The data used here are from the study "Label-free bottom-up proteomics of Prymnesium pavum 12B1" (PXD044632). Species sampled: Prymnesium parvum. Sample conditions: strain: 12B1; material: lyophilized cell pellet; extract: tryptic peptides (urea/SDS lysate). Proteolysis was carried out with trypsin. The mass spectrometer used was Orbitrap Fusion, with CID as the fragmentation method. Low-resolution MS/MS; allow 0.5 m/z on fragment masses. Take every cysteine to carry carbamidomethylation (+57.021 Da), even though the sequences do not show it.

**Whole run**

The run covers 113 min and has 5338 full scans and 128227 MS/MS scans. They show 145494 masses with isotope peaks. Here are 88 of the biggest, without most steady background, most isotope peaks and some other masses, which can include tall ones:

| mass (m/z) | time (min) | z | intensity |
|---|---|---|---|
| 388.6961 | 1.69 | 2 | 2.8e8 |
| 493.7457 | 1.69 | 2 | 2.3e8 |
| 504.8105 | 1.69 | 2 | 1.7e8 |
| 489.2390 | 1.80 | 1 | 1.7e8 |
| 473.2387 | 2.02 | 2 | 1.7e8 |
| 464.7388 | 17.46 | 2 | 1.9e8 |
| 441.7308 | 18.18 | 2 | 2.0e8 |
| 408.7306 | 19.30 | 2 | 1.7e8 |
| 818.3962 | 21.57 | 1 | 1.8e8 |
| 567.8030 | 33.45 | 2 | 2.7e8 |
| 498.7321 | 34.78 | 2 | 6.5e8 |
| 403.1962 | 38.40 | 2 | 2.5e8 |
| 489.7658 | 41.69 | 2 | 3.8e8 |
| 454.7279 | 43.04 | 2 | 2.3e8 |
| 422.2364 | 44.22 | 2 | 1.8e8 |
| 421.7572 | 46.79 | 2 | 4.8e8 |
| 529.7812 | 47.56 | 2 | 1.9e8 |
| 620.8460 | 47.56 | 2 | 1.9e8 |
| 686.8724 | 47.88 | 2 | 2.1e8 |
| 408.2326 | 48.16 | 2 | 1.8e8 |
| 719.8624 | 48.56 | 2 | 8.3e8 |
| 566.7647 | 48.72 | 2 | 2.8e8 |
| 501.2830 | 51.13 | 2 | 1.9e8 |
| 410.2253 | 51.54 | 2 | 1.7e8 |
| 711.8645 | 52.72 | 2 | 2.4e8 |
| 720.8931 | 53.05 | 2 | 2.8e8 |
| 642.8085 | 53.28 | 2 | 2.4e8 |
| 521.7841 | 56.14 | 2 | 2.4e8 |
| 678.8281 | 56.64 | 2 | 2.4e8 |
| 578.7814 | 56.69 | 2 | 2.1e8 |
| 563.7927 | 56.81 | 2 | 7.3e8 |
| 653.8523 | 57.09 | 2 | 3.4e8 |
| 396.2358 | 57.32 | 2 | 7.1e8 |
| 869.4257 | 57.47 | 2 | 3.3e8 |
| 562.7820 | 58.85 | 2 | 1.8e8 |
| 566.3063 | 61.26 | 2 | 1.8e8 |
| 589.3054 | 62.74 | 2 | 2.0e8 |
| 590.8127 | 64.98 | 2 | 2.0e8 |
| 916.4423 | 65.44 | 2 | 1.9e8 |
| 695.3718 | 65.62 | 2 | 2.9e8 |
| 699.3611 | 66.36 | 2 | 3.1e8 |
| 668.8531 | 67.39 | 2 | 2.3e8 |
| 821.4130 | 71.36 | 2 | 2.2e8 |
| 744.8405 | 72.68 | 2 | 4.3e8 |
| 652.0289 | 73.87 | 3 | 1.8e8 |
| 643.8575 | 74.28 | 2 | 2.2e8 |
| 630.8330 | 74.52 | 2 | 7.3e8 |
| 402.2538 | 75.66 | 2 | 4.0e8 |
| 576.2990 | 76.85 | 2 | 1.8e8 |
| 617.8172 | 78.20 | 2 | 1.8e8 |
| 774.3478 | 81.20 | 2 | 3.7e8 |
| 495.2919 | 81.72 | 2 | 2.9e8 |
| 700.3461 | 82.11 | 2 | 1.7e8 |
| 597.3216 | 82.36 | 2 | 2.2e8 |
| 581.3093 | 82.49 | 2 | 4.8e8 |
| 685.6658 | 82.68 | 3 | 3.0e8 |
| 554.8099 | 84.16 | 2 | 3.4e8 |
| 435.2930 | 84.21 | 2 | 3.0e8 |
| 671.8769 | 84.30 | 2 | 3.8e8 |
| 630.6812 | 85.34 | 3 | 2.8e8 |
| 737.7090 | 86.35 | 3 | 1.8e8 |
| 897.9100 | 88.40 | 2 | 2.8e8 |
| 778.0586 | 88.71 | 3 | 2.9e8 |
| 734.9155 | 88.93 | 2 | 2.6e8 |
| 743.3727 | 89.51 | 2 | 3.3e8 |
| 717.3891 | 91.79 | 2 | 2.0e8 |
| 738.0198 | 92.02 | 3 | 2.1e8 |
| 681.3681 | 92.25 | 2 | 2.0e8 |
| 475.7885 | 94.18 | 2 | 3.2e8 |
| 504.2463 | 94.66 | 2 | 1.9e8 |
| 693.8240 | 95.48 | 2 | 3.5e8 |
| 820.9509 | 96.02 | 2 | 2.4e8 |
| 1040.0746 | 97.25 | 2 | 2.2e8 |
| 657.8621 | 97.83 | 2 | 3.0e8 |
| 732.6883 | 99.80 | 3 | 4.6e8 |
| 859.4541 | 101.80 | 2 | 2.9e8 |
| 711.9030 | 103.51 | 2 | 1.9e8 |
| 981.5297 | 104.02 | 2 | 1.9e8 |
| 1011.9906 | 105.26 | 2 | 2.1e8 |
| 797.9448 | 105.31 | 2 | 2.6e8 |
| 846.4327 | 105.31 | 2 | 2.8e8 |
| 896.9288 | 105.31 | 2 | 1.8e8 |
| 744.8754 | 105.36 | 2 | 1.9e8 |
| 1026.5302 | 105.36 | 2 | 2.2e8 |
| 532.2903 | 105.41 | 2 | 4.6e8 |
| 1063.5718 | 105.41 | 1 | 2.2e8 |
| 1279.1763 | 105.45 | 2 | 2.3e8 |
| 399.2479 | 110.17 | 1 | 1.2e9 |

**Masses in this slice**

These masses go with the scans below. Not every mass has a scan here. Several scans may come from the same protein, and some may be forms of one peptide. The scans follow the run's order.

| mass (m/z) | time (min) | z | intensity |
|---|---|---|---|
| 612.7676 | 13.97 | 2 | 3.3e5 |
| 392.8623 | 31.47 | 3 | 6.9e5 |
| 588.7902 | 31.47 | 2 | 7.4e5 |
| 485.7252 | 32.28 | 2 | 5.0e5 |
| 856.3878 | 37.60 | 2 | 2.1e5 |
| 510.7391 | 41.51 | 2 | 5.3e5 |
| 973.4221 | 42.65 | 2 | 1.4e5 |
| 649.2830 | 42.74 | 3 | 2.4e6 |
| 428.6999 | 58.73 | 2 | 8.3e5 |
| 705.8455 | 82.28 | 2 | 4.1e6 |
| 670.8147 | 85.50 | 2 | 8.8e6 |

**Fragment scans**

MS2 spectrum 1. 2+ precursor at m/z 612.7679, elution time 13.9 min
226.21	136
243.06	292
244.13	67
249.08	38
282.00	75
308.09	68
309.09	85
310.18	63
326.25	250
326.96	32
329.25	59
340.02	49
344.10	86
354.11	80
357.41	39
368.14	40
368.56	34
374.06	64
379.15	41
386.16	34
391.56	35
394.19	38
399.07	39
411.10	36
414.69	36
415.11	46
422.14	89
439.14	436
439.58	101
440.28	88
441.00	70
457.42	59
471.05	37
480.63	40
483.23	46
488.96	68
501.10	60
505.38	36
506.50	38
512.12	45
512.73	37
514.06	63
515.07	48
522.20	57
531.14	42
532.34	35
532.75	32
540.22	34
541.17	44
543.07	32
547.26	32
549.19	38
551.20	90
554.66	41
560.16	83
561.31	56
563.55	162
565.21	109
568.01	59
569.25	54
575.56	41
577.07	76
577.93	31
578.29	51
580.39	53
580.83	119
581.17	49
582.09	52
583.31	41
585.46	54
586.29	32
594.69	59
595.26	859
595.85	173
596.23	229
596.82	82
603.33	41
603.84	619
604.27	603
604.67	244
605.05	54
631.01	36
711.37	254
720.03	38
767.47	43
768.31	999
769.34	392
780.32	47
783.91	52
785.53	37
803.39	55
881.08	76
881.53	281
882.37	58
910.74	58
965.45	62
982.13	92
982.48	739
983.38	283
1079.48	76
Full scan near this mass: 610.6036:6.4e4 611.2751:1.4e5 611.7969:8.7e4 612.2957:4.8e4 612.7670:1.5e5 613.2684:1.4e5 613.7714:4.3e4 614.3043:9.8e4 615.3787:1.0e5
Peaks accounted for:
ion	m/z
y3	422.14
y4	551.20
y5	711.37
y6	768.31
y7	881.53
y8	982.48
b2	243.06
b3	344.10
b7	803.39
b2-NH3	226.21
b3-H2O	326.25
b4-H2O	439.14
precursor-H2O^2	603.84
y6 13C	769.34
y7 13C	882.37
y8 13C	983.38
Putative IDs:
#1 NQTIGCEM(ox)QK: secure
Protein: Proteasome subunit beta (AB1Y20_004727, A0AB34IX47)

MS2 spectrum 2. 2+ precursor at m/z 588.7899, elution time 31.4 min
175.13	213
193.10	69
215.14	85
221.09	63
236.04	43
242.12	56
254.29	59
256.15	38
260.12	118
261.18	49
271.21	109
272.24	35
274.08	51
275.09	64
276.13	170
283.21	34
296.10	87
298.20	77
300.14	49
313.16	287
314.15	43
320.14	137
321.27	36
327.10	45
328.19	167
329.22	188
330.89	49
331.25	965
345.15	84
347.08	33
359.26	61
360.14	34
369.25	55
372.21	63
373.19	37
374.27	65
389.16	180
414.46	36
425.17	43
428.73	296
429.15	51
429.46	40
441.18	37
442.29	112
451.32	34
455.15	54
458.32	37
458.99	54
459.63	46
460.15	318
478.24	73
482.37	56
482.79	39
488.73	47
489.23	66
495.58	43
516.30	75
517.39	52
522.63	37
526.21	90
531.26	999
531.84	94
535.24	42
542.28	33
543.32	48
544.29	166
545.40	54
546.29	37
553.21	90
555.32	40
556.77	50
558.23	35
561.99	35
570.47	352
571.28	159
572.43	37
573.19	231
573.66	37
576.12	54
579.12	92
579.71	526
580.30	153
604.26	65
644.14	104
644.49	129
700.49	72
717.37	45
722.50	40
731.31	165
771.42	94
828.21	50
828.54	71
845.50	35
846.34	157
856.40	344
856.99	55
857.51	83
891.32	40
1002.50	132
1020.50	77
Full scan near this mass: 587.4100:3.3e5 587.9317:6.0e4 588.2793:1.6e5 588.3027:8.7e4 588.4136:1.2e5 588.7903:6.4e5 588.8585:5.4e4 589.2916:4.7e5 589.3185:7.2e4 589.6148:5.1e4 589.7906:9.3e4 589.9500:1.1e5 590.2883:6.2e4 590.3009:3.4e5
Peaks accounted for:
ion	m/z
y1	175.13
y2	331.25
y5	604.26
y6	717.37
y9^2	531.26
b2	276.13
b3	389.16
b4	460.15
b5	573.19
b7	731.31
b8	846.34
b9	1002.50
y2-H2O	313.16
y4-NH3	516.30
y7-NH3	771.42
b5-H2O	555.32
b4-H2O or y8-H2O^2	442.29
precursor-H2O^2	579.71
Putative IDs:
#1 DCIAIASDRR: secure
Protein: Proteasome subunit beta (AB1Y20_004727, A0AB34IX47)

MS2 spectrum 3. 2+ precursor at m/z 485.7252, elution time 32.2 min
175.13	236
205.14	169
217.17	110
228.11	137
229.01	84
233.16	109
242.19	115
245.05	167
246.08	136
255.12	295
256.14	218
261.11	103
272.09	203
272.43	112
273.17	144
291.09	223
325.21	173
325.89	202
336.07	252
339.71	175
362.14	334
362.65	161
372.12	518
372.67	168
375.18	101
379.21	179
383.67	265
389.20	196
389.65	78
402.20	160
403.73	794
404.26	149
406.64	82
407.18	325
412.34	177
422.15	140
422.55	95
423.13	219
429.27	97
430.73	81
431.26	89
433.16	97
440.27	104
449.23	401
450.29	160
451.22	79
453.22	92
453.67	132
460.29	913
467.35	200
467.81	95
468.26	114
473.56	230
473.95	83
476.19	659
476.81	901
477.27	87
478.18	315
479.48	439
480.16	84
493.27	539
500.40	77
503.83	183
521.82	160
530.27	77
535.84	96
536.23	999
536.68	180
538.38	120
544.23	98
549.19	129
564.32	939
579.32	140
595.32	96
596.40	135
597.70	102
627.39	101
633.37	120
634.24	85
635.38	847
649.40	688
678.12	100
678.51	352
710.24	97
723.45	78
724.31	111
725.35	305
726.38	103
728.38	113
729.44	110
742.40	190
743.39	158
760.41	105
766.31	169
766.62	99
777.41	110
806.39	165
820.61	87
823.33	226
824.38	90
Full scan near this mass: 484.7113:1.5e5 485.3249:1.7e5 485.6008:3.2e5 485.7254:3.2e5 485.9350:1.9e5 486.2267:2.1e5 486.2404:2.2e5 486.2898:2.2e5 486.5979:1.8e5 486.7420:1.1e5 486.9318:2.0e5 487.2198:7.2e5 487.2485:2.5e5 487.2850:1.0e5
Peaks accounted for:
ion	m/z
y3	422.15
y4	493.27
y5	564.32
y6	635.38
y7	766.31
y8	823.33
b2	205.14
b3	336.07
b4	407.18
b5	478.18
b6	549.19
b4-H2O	389.20
y8-NH3 or b8-H2O	806.39
precursor-H2O^2	476.81
Putative IDs:
#1 FGMAAAQM(ox)K: secure
Protein: Flavodoxin-like domain-containing protein (AB1Y20_004401, A0AB34IYQ8)

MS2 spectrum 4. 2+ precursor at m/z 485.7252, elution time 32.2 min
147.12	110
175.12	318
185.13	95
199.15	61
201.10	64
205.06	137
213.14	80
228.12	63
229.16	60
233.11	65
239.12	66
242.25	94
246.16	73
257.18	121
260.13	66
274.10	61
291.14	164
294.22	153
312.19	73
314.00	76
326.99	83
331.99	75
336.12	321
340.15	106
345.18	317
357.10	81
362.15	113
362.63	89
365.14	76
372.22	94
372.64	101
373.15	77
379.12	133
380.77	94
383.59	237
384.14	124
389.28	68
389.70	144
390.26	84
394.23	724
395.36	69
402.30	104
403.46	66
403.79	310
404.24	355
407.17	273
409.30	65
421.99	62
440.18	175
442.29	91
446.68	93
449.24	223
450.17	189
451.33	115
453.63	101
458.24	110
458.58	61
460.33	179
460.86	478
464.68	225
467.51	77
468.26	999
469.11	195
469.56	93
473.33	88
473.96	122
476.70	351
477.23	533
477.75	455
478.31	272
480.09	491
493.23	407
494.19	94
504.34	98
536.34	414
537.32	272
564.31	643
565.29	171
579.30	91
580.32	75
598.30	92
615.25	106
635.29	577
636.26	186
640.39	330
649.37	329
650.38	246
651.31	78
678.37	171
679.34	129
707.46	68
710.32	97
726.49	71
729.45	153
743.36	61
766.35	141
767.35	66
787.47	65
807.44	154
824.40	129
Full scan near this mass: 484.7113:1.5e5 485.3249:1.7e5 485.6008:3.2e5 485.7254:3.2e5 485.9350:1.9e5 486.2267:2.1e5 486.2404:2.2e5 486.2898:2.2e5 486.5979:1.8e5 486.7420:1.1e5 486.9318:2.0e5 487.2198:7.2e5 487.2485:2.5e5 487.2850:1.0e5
Same precursor as scan 3 and at about the same time. The peaks in common include that scan's b2, b3, b4, y4, y5, y6 and y7.
Peaks accounted for:
ion	m/z
y1	147.12
y2	294.22
y4	493.23
y5	564.31
y6	635.29
y7	766.35
b2	205.06
b3	336.12
b4	407.17
b8	824.40
y3-H2O	404.24
b4-H2O	389.28
precursor-H2O^2	476.70
y4 13C	494.19
y5 13C	565.29
y6 13C	636.26
y7 13C	767.35
Putative IDs:
#1 FGMAAAQM(ox)K: secure
Protein: Flavodoxin-like domain-containing protein (AB1Y20_004401, A0AB34IYQ8)

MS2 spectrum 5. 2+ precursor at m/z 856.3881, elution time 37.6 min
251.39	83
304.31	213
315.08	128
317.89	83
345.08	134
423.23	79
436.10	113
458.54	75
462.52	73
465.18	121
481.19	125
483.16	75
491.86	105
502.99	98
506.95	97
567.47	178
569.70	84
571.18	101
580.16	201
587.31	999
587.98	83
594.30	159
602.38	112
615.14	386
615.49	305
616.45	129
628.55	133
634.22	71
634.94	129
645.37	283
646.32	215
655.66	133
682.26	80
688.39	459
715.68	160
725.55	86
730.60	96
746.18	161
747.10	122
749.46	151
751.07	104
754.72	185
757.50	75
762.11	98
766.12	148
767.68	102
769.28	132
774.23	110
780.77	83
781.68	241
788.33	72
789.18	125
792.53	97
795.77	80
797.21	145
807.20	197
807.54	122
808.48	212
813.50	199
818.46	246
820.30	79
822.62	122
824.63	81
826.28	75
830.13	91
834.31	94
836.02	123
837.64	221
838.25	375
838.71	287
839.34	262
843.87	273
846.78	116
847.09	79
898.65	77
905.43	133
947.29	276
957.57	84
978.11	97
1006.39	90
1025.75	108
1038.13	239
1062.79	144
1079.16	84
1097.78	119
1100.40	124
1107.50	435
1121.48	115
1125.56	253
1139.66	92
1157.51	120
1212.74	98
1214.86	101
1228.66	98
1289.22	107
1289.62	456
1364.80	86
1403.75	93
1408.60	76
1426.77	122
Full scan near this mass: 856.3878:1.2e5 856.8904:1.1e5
Peaks accounted for:
ion	m/z
y2	304.31
y5	587.31
y6	688.39
y11	1121.48
y13	1289.62
y13^2	645.37
b4	423.23
b12	1125.56
b15	1408.60
b9-H2O	834.31
b10-H2O	905.43
b11-H2O	1006.39
b12-H2O	1107.50
Putative IDs:
#1 ATYSPASSSATTPADER: probable
Protein: PX domain-containing protein (AB1Y20_006957, A0AB34J1U6)

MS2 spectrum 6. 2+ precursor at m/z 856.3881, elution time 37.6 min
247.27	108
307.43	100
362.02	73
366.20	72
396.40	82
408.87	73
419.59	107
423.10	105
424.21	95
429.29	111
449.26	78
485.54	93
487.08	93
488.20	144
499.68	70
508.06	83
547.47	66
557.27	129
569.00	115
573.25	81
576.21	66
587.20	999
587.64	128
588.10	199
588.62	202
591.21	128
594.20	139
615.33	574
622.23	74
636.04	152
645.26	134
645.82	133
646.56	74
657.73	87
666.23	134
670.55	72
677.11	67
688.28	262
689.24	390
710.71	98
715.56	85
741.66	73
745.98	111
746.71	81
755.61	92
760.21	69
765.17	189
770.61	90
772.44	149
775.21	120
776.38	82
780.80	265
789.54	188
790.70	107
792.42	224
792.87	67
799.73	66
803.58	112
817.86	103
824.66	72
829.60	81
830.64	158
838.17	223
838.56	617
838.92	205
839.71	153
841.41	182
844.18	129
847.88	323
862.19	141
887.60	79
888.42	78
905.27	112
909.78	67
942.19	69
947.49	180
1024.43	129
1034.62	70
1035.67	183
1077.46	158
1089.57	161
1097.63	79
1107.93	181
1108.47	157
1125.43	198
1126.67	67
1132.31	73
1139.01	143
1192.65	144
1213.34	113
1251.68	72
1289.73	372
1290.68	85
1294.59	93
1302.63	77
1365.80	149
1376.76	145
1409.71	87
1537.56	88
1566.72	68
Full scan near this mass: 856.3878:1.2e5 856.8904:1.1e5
Same precursor as scan 5 and at about the same time. The peaks in common include scan 5's b4, b12, y5, y6, y13 and y13^2.
Peaks accounted for:
ion	m/z
y5	587.20
y6	688.28
y7	789.54
y9	947.49
y10	1034.62
y12	1192.65
y13	1289.73
y13^2	645.26
y14	1376.76
y14^2	689.24
b4	423.10
b6	591.21
b8	765.17
b11	1024.43
b12	1125.43
b16	1537.56
b6-H2O	573.25
b10-H2O	905.27
y7 13C	790.70
y13 13C	1290.68
Putative IDs:
#1 ATYSPASSSATTPADER: secure
Protein: PX domain-containing protein (AB1Y20_006957, A0AB34J1U6)

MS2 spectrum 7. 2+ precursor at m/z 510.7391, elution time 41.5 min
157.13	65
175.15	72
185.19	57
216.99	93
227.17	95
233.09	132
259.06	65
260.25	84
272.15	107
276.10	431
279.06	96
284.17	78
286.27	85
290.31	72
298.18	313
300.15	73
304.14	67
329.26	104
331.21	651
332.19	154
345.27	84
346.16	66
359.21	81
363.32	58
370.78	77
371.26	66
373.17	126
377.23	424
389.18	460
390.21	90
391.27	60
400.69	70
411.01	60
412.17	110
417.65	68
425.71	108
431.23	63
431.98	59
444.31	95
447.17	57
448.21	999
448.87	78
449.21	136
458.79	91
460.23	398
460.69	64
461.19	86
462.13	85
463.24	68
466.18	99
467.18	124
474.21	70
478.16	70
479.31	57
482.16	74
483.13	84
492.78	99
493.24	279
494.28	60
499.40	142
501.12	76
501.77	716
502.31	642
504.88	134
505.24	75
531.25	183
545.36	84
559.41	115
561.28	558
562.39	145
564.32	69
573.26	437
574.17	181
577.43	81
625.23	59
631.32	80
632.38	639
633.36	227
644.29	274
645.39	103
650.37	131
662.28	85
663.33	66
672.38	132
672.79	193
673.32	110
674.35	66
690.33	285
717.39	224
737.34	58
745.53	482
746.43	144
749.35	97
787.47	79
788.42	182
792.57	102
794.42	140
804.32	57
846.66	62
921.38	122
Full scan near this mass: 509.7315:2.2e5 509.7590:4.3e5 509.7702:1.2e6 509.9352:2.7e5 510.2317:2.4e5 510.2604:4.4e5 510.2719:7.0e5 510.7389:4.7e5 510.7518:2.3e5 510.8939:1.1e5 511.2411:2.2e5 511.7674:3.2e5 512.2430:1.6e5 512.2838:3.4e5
Against scan 2, this peptide measures about 156.10 Da lighter. The peaks in common include scan 2's b2, b3, b4, b5 and y1. Moved by the same mass: that scan's y5 to 448.21 (y4 here), y6 to 561.28 (y5 here).
Peaks accounted for:
ion	m/z
y1	175.15
y2	290.31
y3	377.23
y4	448.21
y5	561.28
y6	632.38
y7	745.53
b2	276.10
b3	389.18
b4	460.23
b5	573.26
b6	644.29
y1-H2O	157.13
y3-H2O	359.21
y4-NH3	431.23
b3-H2O	371.26
y2-H2O or y5-H2O^2	272.15
precursor-H2O^2	501.77
b3 13C	390.21
y5 13C	562.39
b5 13C	574.17
y6 13C	633.36
b6 13C	645.39
y7 13C	746.43
Putative IDs:
#1 DCIAIASDR: secure
Protein: Proteasome subunit beta (AB1Y20_004727, A0AB34IX47)

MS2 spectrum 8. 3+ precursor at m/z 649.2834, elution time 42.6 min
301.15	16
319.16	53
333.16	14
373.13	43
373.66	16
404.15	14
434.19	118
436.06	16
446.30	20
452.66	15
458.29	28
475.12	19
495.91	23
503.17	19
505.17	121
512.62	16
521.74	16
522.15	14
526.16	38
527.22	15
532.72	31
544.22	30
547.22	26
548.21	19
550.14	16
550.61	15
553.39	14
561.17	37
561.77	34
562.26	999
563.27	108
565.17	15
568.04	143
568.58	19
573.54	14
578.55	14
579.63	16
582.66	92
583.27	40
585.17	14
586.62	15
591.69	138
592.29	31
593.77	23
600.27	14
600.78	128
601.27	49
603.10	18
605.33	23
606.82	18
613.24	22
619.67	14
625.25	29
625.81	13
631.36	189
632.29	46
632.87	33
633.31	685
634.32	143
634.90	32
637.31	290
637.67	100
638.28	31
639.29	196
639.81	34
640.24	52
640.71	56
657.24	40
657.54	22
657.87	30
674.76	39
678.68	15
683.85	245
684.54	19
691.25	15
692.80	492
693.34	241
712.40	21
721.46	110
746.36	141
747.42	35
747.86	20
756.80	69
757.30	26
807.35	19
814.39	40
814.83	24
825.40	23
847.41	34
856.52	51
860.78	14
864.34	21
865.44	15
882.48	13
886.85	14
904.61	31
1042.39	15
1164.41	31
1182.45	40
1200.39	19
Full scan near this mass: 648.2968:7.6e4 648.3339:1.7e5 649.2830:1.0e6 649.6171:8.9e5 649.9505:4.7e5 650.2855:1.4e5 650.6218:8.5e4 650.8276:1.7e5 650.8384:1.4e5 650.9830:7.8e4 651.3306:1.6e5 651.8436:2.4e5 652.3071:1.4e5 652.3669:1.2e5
Peaks accounted for:
ion	m/z
y3	319.16
y4	434.19
y5	505.17
y6	562.26
y7	633.31
y8	746.36
y9	847.41
y11^2	532.72
y12^2	561.17
b8	825.40
b12^2	600.78
b13^2	657.24
b14^2	692.80
b15^2	721.46
b16^2	756.80
b17^2	814.39
y6-H2O	544.22
b6-H2O	547.22
b9-H2O	864.34
b12-H2O	1182.45
b12-H2O^2	591.69
b14-H2O^2	683.85
y6 13C	563.27
y7 13C	634.32
y8 13C	747.42
b9-H2O 13C	865.44
Putative IDs:
#1 EPHGGSPYGCGTLAGADGSR: secure
Protein: Flavodoxin-like domain-containing protein (AB1Y20_004401, A0AB34IYQ8)

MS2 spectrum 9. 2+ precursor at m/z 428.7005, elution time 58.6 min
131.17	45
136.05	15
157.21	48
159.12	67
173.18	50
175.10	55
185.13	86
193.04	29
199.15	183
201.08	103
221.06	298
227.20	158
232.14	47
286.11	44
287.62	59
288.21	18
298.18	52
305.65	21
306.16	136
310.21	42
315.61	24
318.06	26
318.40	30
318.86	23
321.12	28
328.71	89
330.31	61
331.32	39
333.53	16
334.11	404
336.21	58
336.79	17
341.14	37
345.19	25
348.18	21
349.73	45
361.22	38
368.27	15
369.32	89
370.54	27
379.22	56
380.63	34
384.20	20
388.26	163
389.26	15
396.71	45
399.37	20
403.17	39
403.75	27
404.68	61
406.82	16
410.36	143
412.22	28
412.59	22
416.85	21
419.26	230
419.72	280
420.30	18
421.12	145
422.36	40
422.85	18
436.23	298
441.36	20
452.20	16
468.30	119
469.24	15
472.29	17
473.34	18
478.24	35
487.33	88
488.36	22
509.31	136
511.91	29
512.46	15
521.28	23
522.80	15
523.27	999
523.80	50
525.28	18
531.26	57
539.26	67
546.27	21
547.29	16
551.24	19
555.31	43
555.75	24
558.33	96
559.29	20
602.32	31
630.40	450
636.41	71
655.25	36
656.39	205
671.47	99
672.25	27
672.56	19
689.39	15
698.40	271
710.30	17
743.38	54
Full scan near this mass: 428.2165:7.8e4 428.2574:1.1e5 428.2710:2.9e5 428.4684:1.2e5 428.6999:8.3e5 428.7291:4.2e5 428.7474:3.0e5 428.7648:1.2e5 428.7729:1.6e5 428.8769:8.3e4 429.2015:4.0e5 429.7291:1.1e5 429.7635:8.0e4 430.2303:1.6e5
Peaks accounted for: -
Putative IDs: no confident match

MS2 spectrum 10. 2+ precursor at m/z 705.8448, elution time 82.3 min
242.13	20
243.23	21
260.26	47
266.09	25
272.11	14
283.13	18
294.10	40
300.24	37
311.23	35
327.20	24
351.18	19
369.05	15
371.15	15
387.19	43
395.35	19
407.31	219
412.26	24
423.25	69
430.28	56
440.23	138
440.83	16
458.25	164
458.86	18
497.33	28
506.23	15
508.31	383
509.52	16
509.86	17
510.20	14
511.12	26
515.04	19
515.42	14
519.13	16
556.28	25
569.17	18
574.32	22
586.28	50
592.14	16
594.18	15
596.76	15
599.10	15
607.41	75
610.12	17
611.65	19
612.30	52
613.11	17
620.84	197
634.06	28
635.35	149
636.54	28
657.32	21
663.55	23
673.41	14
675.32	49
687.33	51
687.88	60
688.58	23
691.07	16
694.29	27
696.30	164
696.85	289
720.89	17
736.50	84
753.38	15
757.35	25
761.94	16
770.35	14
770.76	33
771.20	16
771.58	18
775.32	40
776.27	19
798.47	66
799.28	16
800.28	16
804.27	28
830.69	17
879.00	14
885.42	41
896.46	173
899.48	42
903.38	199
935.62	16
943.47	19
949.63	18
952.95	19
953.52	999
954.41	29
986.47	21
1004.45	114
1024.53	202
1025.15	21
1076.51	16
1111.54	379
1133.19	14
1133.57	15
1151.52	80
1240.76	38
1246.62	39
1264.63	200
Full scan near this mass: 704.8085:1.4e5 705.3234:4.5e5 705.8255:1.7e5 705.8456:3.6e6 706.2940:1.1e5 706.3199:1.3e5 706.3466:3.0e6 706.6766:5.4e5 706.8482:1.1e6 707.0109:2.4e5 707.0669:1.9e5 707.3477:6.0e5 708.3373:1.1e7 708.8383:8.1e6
Peaks accounted for:
ion	m/z
y2	260.26
y3	407.31
y4	508.31
y5	607.41
y6	736.50
y7	896.46
y8	953.52
y9	1024.53
y10	1111.54
y10^2	556.28
y11^2	620.84
b3	300.24
b4	387.19
b5	458.25
b7	675.32
b8	804.27
b9	903.38
b10	1004.45
b11	1151.52
b12	1264.63
y2-H2O	242.13
y2-NH3	243.23
b5-H2O	440.23
b6-H2O	497.33
b7-H2O	657.32
b9-H2O	885.42
b10-H2O	986.47
b12-H2O	1246.62
a5	430.28
precursor-H2O^2	696.85
y8 13C	954.41
Putative IDs:
#1 GLESAGCEVTFLK: secure
Protein: Flavodoxin-like domain-containing protein (AB1Y20_004401, A0AB34IYQ8)

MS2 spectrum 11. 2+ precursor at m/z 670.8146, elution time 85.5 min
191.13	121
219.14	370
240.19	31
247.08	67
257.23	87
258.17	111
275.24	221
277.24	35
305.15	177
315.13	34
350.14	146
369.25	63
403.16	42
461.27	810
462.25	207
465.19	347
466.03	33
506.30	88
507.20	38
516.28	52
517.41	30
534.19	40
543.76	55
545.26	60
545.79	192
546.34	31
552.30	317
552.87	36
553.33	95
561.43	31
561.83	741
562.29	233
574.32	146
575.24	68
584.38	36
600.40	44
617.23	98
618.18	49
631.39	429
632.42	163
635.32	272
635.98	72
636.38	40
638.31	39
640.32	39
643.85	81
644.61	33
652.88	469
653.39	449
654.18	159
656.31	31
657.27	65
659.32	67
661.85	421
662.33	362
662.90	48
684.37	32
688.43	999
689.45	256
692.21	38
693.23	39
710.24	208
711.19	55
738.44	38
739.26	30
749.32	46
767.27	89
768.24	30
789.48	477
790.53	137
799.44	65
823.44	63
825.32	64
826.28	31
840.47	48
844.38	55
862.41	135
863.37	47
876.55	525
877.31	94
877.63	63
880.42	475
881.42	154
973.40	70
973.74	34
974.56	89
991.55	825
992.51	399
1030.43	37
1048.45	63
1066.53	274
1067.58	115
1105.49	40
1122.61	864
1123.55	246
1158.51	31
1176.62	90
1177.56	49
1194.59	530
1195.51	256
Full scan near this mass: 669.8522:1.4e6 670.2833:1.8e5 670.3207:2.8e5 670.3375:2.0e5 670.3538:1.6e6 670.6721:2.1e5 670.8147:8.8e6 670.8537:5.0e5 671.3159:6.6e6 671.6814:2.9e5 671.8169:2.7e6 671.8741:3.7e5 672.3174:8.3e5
Peaks accounted for:
ion	m/z
y2	275.24
y3	461.27
y4	574.32
y5	631.39
y6	688.43
y7	789.48
y8	876.55
y9	991.55
y10	1122.61
y10^2	561.83
b2	219.14
b3	350.14
b4	465.19
b5	552.30
b6	653.39
b7	710.24
b8	767.27
b9	880.42
b10	1066.53
b11	1194.59
y2-H2O	257.23
y2-NH3	258.17
y9-NH3	974.56
y10-NH3	1105.49
b5-H2O	534.19
b8-H2O	749.32
b9-H2O	862.41
b10-H2O	1048.45
b11-H2O	1176.62
a2	191.13
b6-H2O or y11^2	635.32
precursor-H2O^2	661.85
y3 13C	462.25
b4 13C	466.03
y4 13C	575.24
y5 13C	632.42
y6 13C	689.45
b7 13C	711.19
b8 13C	768.24
y7 13C	790.53
b9-H2O 13C	863.37
b9 13C	881.42
y9 13C	992.51
b10 13C	1067.58
y10 13C	1123.55
b11 13C	1195.51
Putative IDs:
#1 AFMDSTGGLWQK: secure
Protein: Flavodoxin-like domain-containing protein (AB1Y20_004401, A0AB34IYQ8)

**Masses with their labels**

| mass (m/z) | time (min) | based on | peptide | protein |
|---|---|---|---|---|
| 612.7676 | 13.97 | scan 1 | NQTIGCEM(ox)QK | Proteasome subunit beta (A0AB34IX47) |
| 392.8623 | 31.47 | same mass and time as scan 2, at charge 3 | DCIAIASDRR | Proteasome subunit beta (A0AB34IX47) |
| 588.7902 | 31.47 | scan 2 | DCIAIASDRR | Proteasome subunit beta (A0AB34IX47) |
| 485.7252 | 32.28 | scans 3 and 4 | FGMAAAQM(ox)K | Flavodoxin-like domain-containing protein (A0AB34IYQ8) |
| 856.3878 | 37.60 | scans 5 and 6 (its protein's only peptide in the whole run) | ATYSPASSSATTPADER | PX domain-containing protein (A0AB34J1U6) (rests on one peptide) |
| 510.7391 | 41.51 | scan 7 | DCIAIASDR | Proteasome subunit beta (A0AB34IX47) |
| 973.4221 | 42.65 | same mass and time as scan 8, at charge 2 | EPHGGSPYGCGTLAGADGSR | Flavodoxin-like domain-containing protein (A0AB34IYQ8) |
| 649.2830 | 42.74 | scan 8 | EPHGGSPYGCGTLAGADGSR | Flavodoxin-like domain-containing protein (A0AB34IYQ8) |
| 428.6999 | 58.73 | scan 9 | unlabelled | - |
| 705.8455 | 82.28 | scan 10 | GLESAGCEVTFLK | Flavodoxin-like domain-containing protein (A0AB34IYQ8) |
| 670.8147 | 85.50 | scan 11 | AFMDSTGGLWQK | Flavodoxin-like domain-containing protein (A0AB34IYQ8) |

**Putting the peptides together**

- Scans 1, 2 and 7: 3 peptides of Proteasome subunit beta (AB1Y20_004727, A0AB34IX47). These scans cover residues 15-24 and 29-38 of its 200 residues.
- Scans 3, 4, 8, 10 and 11: 4 peptides of Flavodoxin-like domain-containing protein (AB1Y20_004401, A0AB34IYQ8). These scans cover residues 91-103, 147-167 and 221-240 of its 267 residues.